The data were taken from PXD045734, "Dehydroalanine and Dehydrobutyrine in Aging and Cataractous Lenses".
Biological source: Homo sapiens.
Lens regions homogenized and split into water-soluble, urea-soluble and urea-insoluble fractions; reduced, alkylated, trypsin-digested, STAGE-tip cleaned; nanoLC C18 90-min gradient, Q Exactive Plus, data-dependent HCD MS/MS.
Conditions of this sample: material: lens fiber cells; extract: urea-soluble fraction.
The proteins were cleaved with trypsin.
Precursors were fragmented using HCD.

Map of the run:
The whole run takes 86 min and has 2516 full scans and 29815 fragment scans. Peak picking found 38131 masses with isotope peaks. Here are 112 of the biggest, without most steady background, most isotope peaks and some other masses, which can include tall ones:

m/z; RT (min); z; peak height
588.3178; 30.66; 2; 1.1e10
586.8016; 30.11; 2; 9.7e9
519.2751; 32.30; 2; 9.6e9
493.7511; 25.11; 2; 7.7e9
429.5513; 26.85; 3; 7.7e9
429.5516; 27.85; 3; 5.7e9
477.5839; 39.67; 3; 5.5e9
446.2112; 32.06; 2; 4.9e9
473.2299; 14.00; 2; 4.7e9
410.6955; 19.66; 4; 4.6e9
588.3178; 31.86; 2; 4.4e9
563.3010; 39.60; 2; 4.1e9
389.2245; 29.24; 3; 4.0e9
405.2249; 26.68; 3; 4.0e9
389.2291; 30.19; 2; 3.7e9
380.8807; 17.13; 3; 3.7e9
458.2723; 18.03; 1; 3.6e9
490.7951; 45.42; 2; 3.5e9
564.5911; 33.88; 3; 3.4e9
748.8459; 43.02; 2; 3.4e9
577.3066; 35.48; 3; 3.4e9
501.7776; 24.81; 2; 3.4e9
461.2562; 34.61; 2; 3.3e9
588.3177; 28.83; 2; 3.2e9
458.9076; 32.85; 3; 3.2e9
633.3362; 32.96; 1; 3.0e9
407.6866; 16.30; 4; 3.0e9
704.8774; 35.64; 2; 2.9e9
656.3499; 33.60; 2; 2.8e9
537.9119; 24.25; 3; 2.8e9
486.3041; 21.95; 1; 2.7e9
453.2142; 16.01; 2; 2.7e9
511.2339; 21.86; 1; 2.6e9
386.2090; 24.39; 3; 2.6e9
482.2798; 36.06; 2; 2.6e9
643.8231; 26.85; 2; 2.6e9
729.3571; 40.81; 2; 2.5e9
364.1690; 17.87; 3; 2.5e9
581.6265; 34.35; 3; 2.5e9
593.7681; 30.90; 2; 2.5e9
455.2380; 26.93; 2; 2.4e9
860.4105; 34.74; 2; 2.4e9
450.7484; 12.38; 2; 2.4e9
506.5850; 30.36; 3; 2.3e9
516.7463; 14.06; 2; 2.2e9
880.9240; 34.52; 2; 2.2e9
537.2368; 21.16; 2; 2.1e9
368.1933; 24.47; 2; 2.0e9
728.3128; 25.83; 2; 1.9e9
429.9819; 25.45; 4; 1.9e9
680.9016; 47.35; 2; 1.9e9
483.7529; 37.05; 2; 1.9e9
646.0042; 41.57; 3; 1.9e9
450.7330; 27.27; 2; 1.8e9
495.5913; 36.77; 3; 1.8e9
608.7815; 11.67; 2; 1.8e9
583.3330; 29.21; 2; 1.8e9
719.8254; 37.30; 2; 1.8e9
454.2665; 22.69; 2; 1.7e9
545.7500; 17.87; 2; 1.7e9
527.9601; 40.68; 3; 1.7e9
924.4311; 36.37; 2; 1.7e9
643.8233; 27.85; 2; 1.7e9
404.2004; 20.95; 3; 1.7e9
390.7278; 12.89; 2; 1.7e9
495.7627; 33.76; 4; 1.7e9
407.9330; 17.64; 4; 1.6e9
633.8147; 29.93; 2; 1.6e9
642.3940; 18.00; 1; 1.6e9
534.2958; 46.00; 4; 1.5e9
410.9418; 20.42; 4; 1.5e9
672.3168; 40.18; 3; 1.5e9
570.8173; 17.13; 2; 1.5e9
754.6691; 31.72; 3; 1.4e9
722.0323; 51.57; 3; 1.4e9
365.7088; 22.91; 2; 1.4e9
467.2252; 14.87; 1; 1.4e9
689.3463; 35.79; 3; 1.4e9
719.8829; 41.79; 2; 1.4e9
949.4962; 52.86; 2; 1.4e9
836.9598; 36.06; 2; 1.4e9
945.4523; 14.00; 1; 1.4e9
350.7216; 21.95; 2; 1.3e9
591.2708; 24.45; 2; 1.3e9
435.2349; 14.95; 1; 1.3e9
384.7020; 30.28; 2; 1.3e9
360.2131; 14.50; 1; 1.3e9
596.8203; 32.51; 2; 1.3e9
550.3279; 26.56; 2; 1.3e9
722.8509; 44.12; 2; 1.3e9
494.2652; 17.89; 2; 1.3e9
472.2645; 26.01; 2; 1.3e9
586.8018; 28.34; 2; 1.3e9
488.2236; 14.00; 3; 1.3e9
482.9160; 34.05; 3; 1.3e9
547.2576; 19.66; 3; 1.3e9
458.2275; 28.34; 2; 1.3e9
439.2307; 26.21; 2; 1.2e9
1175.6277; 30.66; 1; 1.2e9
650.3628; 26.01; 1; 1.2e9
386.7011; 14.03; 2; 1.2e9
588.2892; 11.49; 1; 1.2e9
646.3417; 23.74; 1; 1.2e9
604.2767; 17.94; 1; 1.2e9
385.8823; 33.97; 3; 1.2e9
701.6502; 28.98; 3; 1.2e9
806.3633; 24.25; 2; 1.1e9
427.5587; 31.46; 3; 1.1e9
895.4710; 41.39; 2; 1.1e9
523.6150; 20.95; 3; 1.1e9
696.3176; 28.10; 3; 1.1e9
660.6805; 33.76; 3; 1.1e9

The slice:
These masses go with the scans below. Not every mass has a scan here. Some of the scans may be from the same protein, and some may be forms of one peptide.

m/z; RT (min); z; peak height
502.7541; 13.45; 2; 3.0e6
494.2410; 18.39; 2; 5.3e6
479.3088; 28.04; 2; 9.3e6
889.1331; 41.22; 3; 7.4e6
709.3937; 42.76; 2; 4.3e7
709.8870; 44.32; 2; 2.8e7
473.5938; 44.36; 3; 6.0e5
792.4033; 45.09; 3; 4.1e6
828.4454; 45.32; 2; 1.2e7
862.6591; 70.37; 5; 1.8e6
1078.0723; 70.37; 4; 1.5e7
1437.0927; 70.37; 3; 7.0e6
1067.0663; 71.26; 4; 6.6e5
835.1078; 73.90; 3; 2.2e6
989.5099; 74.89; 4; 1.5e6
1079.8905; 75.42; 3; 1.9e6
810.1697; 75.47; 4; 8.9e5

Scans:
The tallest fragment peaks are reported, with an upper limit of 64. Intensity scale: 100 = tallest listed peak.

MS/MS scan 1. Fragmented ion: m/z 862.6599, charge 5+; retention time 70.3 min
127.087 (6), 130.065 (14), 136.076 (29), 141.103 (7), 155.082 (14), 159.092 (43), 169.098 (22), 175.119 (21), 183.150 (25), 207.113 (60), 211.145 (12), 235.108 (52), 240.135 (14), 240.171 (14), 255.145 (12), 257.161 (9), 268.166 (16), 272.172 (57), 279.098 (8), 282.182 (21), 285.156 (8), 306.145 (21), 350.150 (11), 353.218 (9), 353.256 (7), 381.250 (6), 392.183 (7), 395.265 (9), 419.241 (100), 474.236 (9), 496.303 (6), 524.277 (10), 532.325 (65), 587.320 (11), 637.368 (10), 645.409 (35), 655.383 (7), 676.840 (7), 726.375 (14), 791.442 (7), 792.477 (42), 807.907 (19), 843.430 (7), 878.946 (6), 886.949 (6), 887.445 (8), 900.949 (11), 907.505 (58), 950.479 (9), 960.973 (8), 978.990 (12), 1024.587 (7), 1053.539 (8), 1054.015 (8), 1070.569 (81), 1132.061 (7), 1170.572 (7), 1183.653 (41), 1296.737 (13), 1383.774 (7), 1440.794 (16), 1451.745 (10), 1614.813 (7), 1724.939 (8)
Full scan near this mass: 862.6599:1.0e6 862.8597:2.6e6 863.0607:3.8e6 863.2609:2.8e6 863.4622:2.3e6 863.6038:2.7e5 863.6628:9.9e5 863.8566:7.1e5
Top candidate: SFAPAILTGNFTNHWVYWVGPIIGGGLGSLLYDFLLFPR
Assignment confidence: 0.99
From: Lens fiber major intrinsic protein (MIP, P30301)
Ion assignments: y1 (175.119), y2 (272.172), y3 (419.241), y4 (532.325), y5 (645.409), y6 (792.477), y7 (907.505), y8 (1070.569), y9 (1183.653), y10 (1296.737), y11 (1383.774), y12 (1440.794), y16 (1724.939), y19++ (1024.587), b2 (235.108), b3 (306.145), b5 (474.236), b6 (587.320), b16++ (878.946), y2-NH3 (255.145), y8-NH3 (1053.539), a2 (207.113), internal GP-CO (127.087), internal AP-CO (141.103), internal GP (155.082), internal AP (169.098), internal PI-CO (183.150), internal PI (211.145), internal APA (240.135), internal GPI (268.166), internal YD (279.098), internal PAI (282.182), internal IGGG (285.156), internal YW (350.150), internal APAI (353.218), internal GPII (381.250), internal LYD (392.183), internal PAIL (395.265), immonium Y (136.076), immonium W (159.092)

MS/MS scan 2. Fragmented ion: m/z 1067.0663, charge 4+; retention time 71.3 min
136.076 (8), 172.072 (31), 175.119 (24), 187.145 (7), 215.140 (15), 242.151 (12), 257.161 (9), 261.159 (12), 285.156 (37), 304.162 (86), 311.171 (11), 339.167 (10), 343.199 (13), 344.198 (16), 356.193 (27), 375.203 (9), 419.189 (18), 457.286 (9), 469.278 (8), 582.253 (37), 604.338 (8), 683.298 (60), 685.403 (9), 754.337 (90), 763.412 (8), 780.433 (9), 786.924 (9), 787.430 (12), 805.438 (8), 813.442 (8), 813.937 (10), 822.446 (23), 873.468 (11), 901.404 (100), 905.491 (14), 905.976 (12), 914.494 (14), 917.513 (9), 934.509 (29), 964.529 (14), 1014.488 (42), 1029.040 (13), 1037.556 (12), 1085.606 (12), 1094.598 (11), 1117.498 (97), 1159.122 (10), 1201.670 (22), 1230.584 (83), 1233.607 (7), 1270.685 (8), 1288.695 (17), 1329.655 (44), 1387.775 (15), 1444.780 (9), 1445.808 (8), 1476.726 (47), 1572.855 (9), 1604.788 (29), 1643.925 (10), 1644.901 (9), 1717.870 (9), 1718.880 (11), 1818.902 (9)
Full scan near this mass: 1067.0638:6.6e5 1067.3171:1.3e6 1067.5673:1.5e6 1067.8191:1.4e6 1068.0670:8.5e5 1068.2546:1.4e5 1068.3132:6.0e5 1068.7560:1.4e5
Top candidate: GNLALNTLHPAVSVGQATTVEIFLTLQFVLCIFATYDER
Assignment confidence: 0.99
From: Lens fiber major intrinsic protein (MIP, P30301)
Ion assignments: y1 (175.119), y2 (304.162), y3 (419.189), y4 (582.253), y5 (683.298), y6 (754.337), y7 (901.404), y8 (1014.488), y9 (1117.498), y10 (1230.584), y11 (1329.655), y12 (1476.726), y13 (1604.788), y14 (1717.870), y15 (1818.902), b2 (172.072), b3 (285.156), b4 (356.193), b5 (469.278), b9 (934.509), b12 (1201.670), b13 (1288.695), b14 (1387.775), b15 (1444.780), b16 (1572.855), b16++ (786.924), b17++ (822.446), b21++ (1037.556), b4-NH3 (339.167), b8-NH3 (780.433), b13-H2O (1270.685), b17-H2O++ (813.442), b17-NH3++ (813.937), b19-H2O++ (914.494), b20-NH3++ (964.529), b21-NH3++ (1029.040), b23-NH3++ (1159.122), a3 (257.161), internal TL-CO (187.145), internal TL (215.140), internal LQ (242.151), internal IF (261.159), internal TLQ (343.199), internal QFV (375.203), immonium Y (136.076), b16++ 13C (787.430), y14 13C (1718.880)

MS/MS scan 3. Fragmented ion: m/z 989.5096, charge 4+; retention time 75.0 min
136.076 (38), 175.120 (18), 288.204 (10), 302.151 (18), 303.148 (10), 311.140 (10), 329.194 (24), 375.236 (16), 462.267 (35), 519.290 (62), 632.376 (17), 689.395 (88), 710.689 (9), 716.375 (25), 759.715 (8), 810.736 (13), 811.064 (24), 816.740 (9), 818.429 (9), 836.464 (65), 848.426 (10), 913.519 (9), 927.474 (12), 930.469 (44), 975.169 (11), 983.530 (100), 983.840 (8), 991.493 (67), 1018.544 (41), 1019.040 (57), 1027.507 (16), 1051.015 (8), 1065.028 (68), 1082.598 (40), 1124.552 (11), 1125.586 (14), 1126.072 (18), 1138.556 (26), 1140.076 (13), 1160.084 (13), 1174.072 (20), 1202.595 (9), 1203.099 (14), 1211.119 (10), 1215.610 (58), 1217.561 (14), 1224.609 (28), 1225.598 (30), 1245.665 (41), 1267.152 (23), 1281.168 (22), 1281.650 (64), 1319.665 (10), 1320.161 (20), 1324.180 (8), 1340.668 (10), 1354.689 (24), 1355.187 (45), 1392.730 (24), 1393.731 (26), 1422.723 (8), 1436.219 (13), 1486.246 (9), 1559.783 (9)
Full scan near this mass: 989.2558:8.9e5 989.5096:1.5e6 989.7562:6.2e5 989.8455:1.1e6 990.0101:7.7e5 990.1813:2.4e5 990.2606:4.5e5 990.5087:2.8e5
Top candidate: MWELRSASFWRAIFAEFFATLFYVFFGLGSSLR selected as M+2
Assignment confidence: 0.99
From: Lens fiber major intrinsic protein (MIP, P30301)
Ion assignments: y1 (175.120), y2 (288.204), y3 (375.236), y4 (462.267), y5 (519.290), y6 (632.376), y7 (689.395), y8 (836.464), y9 (983.530), y10 (1082.598), y11 (1245.665), y12 (1392.730), y20++ (1160.084), b16++ (991.493), b17++ (1065.028), b18++ (1138.556), b19++ (1174.072), b20++ (1224.609), b20+++ (816.740), b21++ (1281.168), b22++ (1354.689), b23++ (1436.219), b20-H2O++ (1215.610), internal FY (311.140), immonium Y (136.076), b22++ 13C (1355.187), y12 13C (1393.731)

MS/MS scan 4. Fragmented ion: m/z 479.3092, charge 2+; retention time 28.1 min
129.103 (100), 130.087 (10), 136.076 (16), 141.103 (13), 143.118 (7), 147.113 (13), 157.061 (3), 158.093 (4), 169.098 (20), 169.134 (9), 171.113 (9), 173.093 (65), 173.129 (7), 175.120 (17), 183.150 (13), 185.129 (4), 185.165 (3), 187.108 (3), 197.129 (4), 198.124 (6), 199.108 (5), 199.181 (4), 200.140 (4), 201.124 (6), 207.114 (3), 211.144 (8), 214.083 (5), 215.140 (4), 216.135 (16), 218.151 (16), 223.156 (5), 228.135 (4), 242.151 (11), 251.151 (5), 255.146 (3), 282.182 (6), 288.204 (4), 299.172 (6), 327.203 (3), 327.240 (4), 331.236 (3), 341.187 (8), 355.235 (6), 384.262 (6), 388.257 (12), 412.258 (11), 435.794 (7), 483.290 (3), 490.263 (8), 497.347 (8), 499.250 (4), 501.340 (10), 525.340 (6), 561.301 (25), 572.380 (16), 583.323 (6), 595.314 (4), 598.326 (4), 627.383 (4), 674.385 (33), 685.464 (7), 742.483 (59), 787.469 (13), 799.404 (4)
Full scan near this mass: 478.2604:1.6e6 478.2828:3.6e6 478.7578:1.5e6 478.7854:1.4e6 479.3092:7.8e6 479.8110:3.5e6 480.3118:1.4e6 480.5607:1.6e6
Top candidate: SKGLALGIAK
Assignment confidence: 0.99
From: Glutathione synthetase (GSS, P48637)
Ion assignments: y1 (147.113), y2 (218.151), y3 (331.236), y4 (388.257), y5 (501.340), y6 (572.380), y7 (685.464), y8 (742.483), y9++ (435.794), b2 (216.135), b7 (627.383), y1-H2O (129.103), y1-NH3 (130.087), y2-H2O (200.140), y2-NH3 (201.124), b2-H2O (198.124), b2-NH3 (199.108), b3-H2O (255.146), internal GLA (242.151), internal GLAL (355.235)

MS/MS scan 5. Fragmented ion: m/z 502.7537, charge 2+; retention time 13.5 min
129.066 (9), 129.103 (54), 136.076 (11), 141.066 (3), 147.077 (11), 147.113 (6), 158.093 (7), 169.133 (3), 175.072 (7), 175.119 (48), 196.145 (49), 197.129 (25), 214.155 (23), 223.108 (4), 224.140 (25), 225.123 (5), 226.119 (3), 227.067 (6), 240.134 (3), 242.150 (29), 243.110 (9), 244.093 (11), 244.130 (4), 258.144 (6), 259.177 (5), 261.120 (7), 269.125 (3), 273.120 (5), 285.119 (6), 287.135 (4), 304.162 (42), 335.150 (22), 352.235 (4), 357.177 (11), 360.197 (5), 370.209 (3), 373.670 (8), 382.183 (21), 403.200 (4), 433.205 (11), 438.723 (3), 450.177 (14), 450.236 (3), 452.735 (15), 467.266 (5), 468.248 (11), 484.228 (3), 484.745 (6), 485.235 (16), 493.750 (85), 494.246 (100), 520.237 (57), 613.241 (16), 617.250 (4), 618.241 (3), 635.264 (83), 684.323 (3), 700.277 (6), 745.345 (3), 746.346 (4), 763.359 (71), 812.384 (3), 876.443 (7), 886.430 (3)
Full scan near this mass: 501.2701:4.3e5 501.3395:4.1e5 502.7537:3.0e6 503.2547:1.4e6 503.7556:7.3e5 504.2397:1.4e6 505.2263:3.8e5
Top candidate: QLKDSEER
Assignment confidence: 0.99
From: Glutathione synthetase (GSS, P48637)
Ion assignments: y1 (175.119), y2 (304.162), y3 (433.205), y4 (520.237), y5 (635.264), y6 (763.359), y6++ (382.183), y7 (876.443), y7++ (438.723), b2 (242.150), y1-NH3 (158.093), y2-NH3 (287.135), y5-H2O (617.250), y5-NH3 (618.241), y6-H2O (745.345), y6-NH3++ (373.670), b2-H2O (224.140), b2-NH3 (225.123), b3-H2O (352.235), b4-H2O (467.266), b4-NH3 (468.248), b6-NH3 (684.323), b7-H2O (812.384), a2 (214.155), prec-H2O++ (493.750), prec-NH3++ (494.246), internal KD (244.130)

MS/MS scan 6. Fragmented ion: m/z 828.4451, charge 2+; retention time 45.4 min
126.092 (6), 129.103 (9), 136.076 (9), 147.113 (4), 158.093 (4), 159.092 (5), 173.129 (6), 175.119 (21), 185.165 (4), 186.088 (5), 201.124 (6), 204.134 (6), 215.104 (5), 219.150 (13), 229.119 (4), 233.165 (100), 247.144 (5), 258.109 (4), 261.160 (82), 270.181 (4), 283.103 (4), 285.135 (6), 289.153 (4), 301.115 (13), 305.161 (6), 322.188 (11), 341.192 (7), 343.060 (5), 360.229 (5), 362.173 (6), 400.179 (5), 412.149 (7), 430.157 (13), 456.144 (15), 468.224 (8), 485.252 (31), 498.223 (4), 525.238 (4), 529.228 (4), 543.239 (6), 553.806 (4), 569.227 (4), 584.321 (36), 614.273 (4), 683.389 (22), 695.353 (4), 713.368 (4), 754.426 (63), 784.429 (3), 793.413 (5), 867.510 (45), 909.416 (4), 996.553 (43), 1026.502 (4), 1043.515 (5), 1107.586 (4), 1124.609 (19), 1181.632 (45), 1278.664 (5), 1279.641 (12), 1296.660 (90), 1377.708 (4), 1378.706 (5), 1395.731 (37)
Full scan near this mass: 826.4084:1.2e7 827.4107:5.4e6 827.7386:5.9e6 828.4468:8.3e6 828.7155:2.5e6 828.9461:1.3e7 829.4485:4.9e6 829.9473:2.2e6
Top candidate: LFVDGQEIAVVYFR
Assignment confidence: 0.99
From: Glutathione synthetase (GSS, P48637)
Ion assignments: y1 (175.119), y2 (322.188), y3 (485.252), y4 (584.321), y5 (683.389), y6 (754.426), y7 (867.510), y8 (996.553), y9 (1124.609), y10 (1181.632), y11 (1296.660), y12 (1395.731), b2 (261.160), b3 (360.229), y1-NH3 (158.093), y2-NH3 (305.161), y3-NH3 (468.224), y9-NH3 (1107.586), y9-H2O++ (553.806), y11-NH3 (1279.641), y12-H2O (1377.708), y12-NH3 (1378.706), a2 (233.165), internal GQ (186.088), internal VD (215.104), internal FV-CO (219.150), internal FV (247.144), internal QE (258.109), internal AVV (270.181), internal DGQ (301.115), internal FVD (362.173), internal DGQE (430.157), immonium Y (136.076)

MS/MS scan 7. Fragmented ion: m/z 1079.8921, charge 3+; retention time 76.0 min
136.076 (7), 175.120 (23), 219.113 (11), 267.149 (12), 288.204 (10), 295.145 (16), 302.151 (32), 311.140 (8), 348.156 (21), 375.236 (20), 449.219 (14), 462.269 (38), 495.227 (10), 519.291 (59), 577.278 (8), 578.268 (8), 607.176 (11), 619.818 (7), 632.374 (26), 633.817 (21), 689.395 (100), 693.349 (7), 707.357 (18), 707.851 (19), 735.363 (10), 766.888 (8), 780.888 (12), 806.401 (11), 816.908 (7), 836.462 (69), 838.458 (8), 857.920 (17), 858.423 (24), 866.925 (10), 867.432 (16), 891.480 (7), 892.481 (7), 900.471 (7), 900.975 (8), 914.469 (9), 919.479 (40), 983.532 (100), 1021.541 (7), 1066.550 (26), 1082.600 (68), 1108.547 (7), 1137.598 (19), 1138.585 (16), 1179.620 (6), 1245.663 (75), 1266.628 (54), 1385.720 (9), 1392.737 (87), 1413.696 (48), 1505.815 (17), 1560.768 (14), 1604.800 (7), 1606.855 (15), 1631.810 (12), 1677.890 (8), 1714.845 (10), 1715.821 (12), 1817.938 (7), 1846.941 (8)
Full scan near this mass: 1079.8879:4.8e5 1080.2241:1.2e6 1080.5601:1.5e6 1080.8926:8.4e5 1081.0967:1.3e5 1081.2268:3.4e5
Top candidate: SASFWRAIFAEFFATLFYVFFGLGSSLR
Assignment confidence: 0.99
From: Lens fiber major intrinsic protein (MIP, P30301)
Ion assignments: y1 (175.120), y2 (288.204), y3 (375.236), y4 (462.269), y5 (519.291), y6 (632.374), y7 (689.395), y8 (836.462), y9 (983.532), y10 (1082.600), y11 (1245.663), y12 (1392.737), y13 (1505.815), y14 (1606.855), y15 (1677.890), b6 (735.363), b7 (806.401), b8 (919.479), b9 (1066.550), b10 (1137.598), b11 (1266.628), b11++ (633.817), b12 (1413.696), b12++ (707.357), b13 (1560.768), b13++ (780.888), b14 (1631.810), b15++ (866.925), b15-H2O (1714.845), b15-NH3 (1715.821), b15-H2O++ (857.920), b15-NH3++ (858.423), b16-H2O++ (914.469), a8 (891.480), internal FA (219.113), internal FF-CO (267.149), internal FF (295.145), internal FY (311.140), internal FAE (348.156), internal FAEF (495.227), immonium Y (136.076), b15++ 13C (867.432), a8 13C (892.481)

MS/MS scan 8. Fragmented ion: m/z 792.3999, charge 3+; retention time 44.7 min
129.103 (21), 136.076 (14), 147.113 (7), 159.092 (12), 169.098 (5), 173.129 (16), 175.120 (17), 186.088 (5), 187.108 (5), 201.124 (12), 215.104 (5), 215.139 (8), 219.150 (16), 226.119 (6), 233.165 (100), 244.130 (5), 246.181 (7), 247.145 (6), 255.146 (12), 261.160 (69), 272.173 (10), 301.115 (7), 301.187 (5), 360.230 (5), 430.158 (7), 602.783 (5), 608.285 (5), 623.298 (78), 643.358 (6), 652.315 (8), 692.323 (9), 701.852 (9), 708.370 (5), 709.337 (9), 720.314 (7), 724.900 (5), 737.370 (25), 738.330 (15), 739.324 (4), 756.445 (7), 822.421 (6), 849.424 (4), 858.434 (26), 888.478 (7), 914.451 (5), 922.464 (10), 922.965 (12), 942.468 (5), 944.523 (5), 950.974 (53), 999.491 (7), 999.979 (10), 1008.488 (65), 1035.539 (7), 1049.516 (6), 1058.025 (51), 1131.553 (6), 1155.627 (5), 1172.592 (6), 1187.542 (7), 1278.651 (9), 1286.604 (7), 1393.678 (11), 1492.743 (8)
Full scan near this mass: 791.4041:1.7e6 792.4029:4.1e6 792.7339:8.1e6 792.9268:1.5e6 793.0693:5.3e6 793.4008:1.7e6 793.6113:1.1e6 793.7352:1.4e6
Compared with scan 6, this peptide measures about 719.30 Da heavier. Shared peaks include scan 6's b2, b3 and y1.
Top candidate: LFVDGQEIAVVYFRDGYMPR
Assignment confidence: 0.99
From: Glutathione synthetase (GSS, P48637)
Ion assignments: y1 (175.120), y2 (272.173), y5 (623.298), y6 (738.330), y9++ (602.783), y10++ (652.315), y11++ (701.852), y12++ (737.370), y14++ (858.434), y15++ (922.464), y16++ (950.974), y17++ (1008.488), y18++ (1058.025), y19++ (1131.553), b2 (261.160), b3 (360.230), y2-NH3 (255.146), y6-H2O (720.314), y9-NH3 (1187.542), y10-NH3 (1286.604), y14-H2O++ (849.424), y16-NH3++ (942.468), y17-H2O++ (999.491), y17-NH3++ (999.979), y18-NH3++ (1049.516), a2 (233.165), internal GQ (186.088), internal VD-CO (187.108), internal VD (215.104), internal FV-CO (219.150), internal FV (247.145), internal DGQ (301.115), internal DGQE (430.158), immonium Y (136.076), y15++ 13C (922.965)

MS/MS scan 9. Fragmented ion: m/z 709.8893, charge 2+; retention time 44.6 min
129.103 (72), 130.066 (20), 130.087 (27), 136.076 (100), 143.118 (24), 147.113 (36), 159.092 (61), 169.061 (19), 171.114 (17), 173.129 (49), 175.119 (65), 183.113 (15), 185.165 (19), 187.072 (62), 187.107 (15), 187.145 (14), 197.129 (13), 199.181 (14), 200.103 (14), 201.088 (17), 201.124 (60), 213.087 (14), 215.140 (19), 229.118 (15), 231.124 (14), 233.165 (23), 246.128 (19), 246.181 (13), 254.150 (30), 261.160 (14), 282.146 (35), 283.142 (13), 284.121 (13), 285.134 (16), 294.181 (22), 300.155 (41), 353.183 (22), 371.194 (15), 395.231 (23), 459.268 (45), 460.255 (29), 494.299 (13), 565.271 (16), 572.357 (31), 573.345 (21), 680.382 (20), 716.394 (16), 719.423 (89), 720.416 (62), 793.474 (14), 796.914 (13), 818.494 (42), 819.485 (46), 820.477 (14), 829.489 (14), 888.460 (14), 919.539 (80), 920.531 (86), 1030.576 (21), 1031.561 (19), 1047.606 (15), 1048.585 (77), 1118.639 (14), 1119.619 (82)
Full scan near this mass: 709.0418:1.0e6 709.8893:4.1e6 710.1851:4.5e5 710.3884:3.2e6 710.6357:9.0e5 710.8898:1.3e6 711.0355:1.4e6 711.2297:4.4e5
Top candidate: EGIAQ(+0.98)TVFLGLNR
Assignment confidence: 0.90
From: Glutathione synthetase (GSS, P48637)
Ion assignments: y1 (175.119), y4 (459.268), y5 (572.357), y6 (719.423), y7 (818.494), y8 (919.539), y9 (1048.585), y10 (1119.619), b2 (187.072), b3 (300.155), b4 (371.194), y9-H2O (1030.576), y9-NH3 (1031.561), b2-H2O (169.061), b3-H2O (282.146), b4-H2O (353.183)

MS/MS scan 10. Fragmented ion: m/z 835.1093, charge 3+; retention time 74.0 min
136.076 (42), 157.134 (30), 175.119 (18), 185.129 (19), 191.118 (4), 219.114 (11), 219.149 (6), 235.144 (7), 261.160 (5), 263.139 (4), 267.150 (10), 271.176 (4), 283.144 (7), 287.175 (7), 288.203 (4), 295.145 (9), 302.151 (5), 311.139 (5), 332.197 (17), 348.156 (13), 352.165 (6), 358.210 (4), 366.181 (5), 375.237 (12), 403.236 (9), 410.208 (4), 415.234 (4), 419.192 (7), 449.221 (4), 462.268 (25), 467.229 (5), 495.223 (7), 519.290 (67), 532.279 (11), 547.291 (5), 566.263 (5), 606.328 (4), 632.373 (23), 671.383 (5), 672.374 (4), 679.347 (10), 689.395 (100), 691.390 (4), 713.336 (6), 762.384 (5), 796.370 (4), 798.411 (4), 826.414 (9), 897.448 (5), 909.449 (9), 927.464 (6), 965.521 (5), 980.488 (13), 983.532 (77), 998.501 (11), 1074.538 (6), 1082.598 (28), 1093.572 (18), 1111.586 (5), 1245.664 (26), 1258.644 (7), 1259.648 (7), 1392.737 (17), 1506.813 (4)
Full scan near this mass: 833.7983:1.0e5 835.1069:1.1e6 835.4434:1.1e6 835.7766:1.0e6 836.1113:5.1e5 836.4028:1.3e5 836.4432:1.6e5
Relative to scan 7, this peptide measures about 734.35 Da lighter. The peaks in common include scan 7's y4, y5, y6, y7, y9, y10, y11 and y12. Shifted by that mass: scan 7's b8 to 185.129 (b2 here), b9 to 332.197 (b3 here), b11 to 532.279 (b5 here), b12 to 679.347 (b6 here), b13 to 826.414 (b7 here).
Top candidate: AIFAEFFATLFYVFFGLGSSLR
Assignment confidence: 0.99
From: Lens fiber major intrinsic protein (MIP, P30301)
Ion assignments: y1 (175.119), y2 (288.203), y3 (375.237), y4 (462.268), y5 (519.290), y6 (632.373), y7 (689.395), y9 (983.532), y10 (1082.598), y11 (1245.664), y12 (1392.737), b2 (185.129), b3 (332.197), b4 (403.236), b5 (532.279), b6 (679.347), b7 (826.414), b8 (897.448), b9 (998.501), b10 (1111.586), b11 (1258.644), y2-NH3 (271.176), y3-NH3 (358.210), y7-H2O (671.383), y7-NH3 (672.374), y9-H2O (965.521), b9-H2O (980.488), b10-H2O (1093.572), a2 (157.134), internal FA-CO (191.118), internal FA (219.114), internal YV-CO (235.144), internal IF (261.160), internal YV (263.139), internal FF-CO (267.150), internal FY-CO (283.144), internal FF (295.145), internal FY (311.139), internal FAE (348.156), internal FFG (352.165), internal FFA (366.181), internal FYV (410.208), internal FFAT (467.229), internal FAEF (495.223), immonium Y (136.076), b11 13C (1259.648)

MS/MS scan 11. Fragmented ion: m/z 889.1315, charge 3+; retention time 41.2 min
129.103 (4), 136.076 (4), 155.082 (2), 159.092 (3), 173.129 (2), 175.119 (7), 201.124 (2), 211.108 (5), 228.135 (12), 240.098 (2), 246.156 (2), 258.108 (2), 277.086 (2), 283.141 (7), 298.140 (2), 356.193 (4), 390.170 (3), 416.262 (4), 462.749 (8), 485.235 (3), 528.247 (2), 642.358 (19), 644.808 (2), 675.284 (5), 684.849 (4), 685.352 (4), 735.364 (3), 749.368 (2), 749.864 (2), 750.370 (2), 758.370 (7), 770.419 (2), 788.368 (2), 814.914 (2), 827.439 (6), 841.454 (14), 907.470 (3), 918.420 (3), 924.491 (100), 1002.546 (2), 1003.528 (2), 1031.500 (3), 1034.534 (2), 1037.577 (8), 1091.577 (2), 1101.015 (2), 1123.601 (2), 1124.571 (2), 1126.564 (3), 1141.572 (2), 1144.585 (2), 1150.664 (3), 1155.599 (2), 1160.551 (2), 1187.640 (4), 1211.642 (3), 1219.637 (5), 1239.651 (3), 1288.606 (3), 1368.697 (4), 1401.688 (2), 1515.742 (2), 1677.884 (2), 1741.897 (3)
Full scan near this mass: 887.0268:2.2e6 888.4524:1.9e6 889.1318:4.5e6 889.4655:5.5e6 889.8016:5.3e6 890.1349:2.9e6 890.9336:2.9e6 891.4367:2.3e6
Top candidate: VQQELSRPGMLEM(+15.99)LLPGQPEAVAR
Assignment confidence: 0.99
From: Glutathione synthetase (GSS, P48637)
Ion assignments: y1 (175.119), y2 (246.156), y4 (416.262), y6 (642.358), y7 (770.419), y8 (827.439), y9 (924.491), y9++ (462.749), y10 (1037.577), y11 (1150.664), y19++ (1034.534), y21++ (1155.599), y22++ (1219.637), b2 (228.135), b3 (356.193), b4 (485.235), b6 (685.352), b7 (841.454), b10 (1126.564), b11 (1239.651), b12 (1368.697), b12++ (684.849), b13 (1515.742), b13++ (758.370), b14++ (814.914), b15 (1741.897), y9-NH3 (907.470), y19-CH4SO++ (1002.546), y21-CH4SO++ (1123.601), y22-CH4SO++ (1187.640), b2-NH3 (211.108), b13-H2O++ (749.368), internal PG (155.082), internal LS-CO (173.129), internal LS (201.124), internal QE-H2O (240.098), internal QE (258.108), internal EM(+15.99) (277.086), internal PGQ (283.141), internal PEA (298.140), internal LEM(+15.99) (390.170), internal PGMLE (528.247), internal PGMLEM(+15.99) (675.284), b13-H2O++ 13C (749.864), b13-H2O++ 13C2 (750.370)

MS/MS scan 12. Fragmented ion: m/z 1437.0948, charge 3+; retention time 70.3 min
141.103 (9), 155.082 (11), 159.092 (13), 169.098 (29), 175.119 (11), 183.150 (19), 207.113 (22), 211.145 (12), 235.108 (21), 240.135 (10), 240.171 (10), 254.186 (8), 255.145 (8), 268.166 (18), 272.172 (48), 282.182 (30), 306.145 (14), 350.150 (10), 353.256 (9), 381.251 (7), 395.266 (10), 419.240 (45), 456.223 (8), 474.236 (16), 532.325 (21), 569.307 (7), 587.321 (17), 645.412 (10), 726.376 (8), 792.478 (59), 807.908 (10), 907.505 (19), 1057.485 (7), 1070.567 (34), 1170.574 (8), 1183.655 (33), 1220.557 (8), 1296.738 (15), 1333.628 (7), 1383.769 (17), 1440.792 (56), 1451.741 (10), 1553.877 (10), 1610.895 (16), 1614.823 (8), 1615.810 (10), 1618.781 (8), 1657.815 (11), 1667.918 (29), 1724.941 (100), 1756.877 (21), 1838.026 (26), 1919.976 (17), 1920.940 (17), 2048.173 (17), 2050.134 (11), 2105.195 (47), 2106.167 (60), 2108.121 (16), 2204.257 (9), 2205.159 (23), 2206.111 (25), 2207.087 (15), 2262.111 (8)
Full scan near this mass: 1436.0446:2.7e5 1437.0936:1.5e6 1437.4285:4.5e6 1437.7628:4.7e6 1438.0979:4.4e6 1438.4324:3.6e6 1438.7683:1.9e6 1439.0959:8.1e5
The same neutral mass as scan 1, in a different charge state and at about the same time. Recurring here: scan 1's y6, y7, y8, y9, y10, y11, y12 and y16.
Top candidate: SFAPAILTGNFTNHWVYWVGPIIGGGLGSLLYDFLLFPR
Assignment confidence: 0.99
From: Lens fiber major intrinsic protein (MIP, P30301)
Ion assignments: y1 (175.119), y2 (272.172), y3 (419.240), y4 (532.325), y5 (645.412), y6 (792.478), y7 (907.505), y8 (1070.567), y9 (1183.655), y10 (1296.738), y11 (1383.769), y12 (1440.792), y13 (1553.877), y14 (1610.895), y15 (1667.918), y16 (1724.941), y17 (1838.026), y19 (2048.173), y20 (2105.195), y21 (2204.257), b2 (235.108), b3 (306.145), b5 (474.236), b6 (587.321), b15 (1657.815), b16 (1756.877), b20 (2262.111), y2-NH3 (255.145), b5-H2O (456.223), b6-H2O (569.307), a2 (207.113), internal AP-CO (141.103), internal GP (155.082), internal AP (169.098), internal PI-CO (183.150), internal PI (211.145), internal APA (240.135), internal GPI (268.166), internal PAI (282.182), internal YW (350.150), internal GPII (381.251), internal PAIL (395.266), immonium W (159.092)

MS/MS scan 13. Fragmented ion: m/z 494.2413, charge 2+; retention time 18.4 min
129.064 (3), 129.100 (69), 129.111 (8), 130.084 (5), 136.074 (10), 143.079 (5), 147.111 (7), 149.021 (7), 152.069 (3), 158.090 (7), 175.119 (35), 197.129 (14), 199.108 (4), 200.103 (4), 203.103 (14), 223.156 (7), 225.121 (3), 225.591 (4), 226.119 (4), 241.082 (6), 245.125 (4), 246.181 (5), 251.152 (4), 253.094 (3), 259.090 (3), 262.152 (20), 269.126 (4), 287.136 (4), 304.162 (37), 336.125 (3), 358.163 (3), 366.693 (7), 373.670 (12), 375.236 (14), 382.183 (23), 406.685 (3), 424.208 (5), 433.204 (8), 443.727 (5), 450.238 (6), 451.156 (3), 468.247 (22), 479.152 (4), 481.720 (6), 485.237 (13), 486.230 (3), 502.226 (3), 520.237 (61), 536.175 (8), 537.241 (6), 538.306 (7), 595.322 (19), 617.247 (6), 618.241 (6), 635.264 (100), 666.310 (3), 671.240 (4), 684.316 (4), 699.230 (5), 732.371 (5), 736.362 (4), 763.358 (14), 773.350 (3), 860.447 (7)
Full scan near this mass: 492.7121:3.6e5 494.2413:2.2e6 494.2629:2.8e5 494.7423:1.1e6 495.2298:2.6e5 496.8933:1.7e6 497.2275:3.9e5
Against scan 5, this peptide measures about 17.02 Da lighter. The peaks in common include that scan's y1, y2, y3, y4, y5, y6 and y6++. Moved by the same mass: scan 5's b2 to 225.121.
Top candidate: (-17.03)-QLKDSEER
Assignment confidence: 0.99
From: Glutathione synthetase (GSS, P48637)
Ion assignments: y1 (175.119), y2 (304.162), y3 (433.204), y4 (520.237), y5 (635.264), y6 (763.358), y6++ (382.183), b2 (225.121), b4 (468.247), b6 (684.316), y1-NH3 (158.090), y2-NH3 (287.136), y4-H2O (502.226), y5-H2O (617.247), y5-NH3 (618.241), y6-NH3++ (373.670), b4-H2O (450.238), b6-H2O (666.310), a2 (197.129), prec-H2O++ (485.237)

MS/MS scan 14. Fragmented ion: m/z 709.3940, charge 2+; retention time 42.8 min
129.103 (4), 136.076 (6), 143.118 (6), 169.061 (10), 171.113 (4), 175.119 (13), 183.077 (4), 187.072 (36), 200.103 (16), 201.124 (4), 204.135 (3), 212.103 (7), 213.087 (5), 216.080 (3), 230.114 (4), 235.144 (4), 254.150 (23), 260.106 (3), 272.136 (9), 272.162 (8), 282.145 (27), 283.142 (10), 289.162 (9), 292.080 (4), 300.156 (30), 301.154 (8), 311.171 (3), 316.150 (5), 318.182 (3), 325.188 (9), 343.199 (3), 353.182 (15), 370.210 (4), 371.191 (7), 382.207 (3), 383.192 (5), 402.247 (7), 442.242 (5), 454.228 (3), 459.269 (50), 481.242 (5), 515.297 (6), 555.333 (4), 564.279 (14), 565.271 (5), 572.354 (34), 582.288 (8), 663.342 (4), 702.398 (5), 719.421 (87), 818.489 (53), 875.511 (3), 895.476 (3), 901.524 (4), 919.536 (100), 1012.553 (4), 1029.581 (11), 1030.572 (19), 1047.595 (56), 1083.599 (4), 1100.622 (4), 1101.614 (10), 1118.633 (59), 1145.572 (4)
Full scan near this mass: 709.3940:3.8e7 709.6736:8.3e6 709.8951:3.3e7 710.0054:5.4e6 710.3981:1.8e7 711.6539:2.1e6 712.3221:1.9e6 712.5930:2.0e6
Against scan 9, the neutral mass is about 0.99 Da lighter. Recurring here: scan 9's b3, b4, y1, y4, y5, y6, y7 and y8. Shifted by that mass: that scan's y9 to 1047.595, y10 to 1118.633.
Top candidate: EGIAQTVFLGLNR
Assignment confidence: 0.99
From: Glutathione synthetase (GSS, P48637)
Ion assignments: y1 (175.119), y2 (289.162), y3 (402.247), y4 (459.269), y5 (572.354), y6 (719.421), y7 (818.489), y8 (919.536), y9 (1047.595), y10 (1118.633), b2 (187.072), b3 (300.156), b4 (371.191), y2-NH3 (272.136), y4-NH3 (442.242), y6-NH3 (702.398), y8-H2O (901.524), y9-H2O (1029.581), y9-NH3 (1030.572), y9-H2O++ (515.297), y10-H2O (1100.622), y10-NH3 (1101.614), b2-H2O (169.061), b3-H2O (282.145), b4-H2O (353.182), b5-H2O (481.242), b6-H2O (582.288), a3 (272.162), a4 (343.199), internal GI-CO (143.118), internal GI (171.113), internal AQ (200.103), internal TV (201.124), internal QT-H2O (212.103), internal QT (230.114), internal FLG (318.182), internal GIAQ (370.210)

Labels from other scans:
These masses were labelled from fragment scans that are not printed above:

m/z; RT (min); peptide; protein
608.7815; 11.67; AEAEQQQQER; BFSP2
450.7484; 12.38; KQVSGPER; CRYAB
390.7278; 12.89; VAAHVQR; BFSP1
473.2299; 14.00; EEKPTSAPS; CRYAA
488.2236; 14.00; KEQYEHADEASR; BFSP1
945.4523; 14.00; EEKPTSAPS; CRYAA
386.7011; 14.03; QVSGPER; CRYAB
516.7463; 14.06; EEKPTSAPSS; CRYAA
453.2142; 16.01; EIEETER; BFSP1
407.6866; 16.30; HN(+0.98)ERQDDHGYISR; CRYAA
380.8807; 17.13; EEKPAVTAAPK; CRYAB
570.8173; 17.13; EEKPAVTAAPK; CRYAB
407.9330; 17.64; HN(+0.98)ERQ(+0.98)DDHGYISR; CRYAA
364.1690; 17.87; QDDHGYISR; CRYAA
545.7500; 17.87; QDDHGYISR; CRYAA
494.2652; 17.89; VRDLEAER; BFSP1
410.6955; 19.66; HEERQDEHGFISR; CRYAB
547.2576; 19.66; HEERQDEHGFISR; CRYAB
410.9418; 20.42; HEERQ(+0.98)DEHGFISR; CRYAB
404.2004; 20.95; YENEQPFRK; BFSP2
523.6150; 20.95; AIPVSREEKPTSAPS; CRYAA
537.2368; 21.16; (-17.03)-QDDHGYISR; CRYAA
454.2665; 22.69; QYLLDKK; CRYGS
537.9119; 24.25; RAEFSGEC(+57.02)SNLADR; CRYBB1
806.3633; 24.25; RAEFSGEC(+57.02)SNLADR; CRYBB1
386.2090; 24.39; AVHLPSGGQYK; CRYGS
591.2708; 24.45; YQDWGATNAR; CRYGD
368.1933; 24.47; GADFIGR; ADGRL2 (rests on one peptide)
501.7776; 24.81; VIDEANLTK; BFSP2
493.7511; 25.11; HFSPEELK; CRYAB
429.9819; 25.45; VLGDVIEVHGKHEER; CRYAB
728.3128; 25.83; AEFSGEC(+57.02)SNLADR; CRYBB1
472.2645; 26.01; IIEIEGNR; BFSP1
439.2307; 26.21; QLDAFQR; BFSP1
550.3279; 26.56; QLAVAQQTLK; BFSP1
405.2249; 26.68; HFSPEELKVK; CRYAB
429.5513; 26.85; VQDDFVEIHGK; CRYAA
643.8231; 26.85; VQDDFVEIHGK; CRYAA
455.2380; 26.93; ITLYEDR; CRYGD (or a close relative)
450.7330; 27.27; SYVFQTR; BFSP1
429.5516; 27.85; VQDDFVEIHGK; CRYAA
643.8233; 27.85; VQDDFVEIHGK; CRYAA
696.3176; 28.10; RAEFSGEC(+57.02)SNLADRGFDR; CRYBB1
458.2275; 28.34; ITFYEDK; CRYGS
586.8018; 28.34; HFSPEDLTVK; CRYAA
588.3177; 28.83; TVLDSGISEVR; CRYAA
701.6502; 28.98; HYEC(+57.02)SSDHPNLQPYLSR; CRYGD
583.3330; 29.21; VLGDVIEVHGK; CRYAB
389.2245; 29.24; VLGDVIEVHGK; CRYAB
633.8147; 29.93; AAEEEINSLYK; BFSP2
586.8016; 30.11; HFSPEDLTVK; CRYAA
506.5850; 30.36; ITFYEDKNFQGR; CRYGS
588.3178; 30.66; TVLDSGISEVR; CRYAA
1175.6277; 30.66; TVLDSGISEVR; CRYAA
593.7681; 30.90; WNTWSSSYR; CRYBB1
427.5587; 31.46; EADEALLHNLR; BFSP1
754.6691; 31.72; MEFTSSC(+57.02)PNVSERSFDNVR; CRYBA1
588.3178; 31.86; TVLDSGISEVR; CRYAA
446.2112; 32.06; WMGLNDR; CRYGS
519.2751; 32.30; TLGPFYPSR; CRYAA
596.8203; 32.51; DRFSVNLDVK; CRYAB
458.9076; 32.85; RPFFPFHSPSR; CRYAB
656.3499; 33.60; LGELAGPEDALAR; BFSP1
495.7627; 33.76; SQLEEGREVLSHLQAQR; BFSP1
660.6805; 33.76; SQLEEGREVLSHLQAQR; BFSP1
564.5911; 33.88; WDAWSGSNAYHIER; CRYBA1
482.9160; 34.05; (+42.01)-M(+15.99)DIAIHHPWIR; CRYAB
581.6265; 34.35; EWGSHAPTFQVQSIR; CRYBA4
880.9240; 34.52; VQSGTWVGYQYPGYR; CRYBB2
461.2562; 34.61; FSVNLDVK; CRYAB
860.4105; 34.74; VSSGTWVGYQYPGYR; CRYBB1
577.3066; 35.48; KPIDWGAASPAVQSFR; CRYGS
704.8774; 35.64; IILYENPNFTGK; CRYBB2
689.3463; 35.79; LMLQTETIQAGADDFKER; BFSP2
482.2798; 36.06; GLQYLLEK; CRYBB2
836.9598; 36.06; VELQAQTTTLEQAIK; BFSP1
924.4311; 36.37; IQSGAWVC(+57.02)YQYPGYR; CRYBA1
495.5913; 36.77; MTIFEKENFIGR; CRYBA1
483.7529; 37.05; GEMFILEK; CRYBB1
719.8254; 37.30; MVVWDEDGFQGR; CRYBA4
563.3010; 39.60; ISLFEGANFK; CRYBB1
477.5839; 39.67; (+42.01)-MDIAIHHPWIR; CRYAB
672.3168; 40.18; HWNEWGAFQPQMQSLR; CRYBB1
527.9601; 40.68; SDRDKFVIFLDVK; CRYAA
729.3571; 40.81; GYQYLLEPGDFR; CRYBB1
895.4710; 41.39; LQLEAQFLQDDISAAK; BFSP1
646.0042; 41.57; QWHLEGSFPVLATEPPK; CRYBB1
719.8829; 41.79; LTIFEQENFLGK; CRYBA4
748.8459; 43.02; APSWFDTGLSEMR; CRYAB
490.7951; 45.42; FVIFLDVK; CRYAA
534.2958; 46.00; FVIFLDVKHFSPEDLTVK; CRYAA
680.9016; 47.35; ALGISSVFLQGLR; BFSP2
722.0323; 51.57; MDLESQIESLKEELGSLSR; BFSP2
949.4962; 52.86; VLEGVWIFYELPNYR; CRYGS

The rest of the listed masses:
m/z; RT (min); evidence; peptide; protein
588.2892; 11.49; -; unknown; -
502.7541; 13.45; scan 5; QLKDSEER; GSS
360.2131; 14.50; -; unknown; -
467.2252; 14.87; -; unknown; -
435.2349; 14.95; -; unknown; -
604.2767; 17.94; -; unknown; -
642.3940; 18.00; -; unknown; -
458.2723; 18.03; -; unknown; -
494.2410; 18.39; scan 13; (-17.03)-QLKDSEER; GSS
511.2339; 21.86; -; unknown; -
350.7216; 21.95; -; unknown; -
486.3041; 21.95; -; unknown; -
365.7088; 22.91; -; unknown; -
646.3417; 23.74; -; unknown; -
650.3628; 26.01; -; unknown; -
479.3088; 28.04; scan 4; SKGLALGIAK; GSS
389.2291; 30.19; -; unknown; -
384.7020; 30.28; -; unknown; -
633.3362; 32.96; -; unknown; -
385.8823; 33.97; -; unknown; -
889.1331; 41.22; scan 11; VQQELSRPGMLEM(+15.99)LLPGQPEAVAR; GSS
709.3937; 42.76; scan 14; EGIAQTVFLGLNR; GSS
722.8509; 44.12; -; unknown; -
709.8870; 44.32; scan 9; EGIAQ(+0.98)TVFLGLNR; GSS
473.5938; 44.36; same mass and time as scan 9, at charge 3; EGIAQ(+0.98)TVFLGLNR; GSS
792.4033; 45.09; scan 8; LFVDGQEIAVVYFRDGYMPR; GSS
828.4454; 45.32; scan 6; LFVDGQEIAVVYFR; GSS
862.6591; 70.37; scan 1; SFAPAILTGNFTNHWVYWVGPIIGGGLGSLLYDFLLFPR; MIP
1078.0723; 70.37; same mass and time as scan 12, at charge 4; SFAPAILTGNFTNHWVYWVGPIIGGGLGSLLYDFLLFPR; MIP
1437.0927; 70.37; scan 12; SFAPAILTGNFTNHWVYWVGPIIGGGLGSLLYDFLLFPR; MIP
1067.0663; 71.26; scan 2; GNLALNTLHPAVSVGQATTVEIFLTLQFVLCIFATYDER; MIP
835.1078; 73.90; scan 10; AIFAEFFATLFYVFFGLGSSLR; MIP
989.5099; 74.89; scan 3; MWELRSASFWRAIFAEFFATLFYVFFGLGSSLR selected as M+2; MIP
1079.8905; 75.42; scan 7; SASFWRAIFAEFFATLFYVFFGLGSSLR; MIP
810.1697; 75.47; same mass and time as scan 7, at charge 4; SASFWRAIFAEFFATLFYVFFGLGSSLR; MIP

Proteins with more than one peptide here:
- Scans 1, 2, 3, 7, 10 and 12: 5 peptides of Lens fiber major intrinsic protein (MIP, P30301). These scans cover residues 1-33, 114-152 and 188-226 of its 263 residues.
- Scans 4, 5, 6, 8, 9, 11, 13 and 14: 6 peptides of Glutathione synthetase (GSS, P48637). These scans cover residues 113-125, 185-194, 254-273, 307-330 and 385-392 of its 474 residues.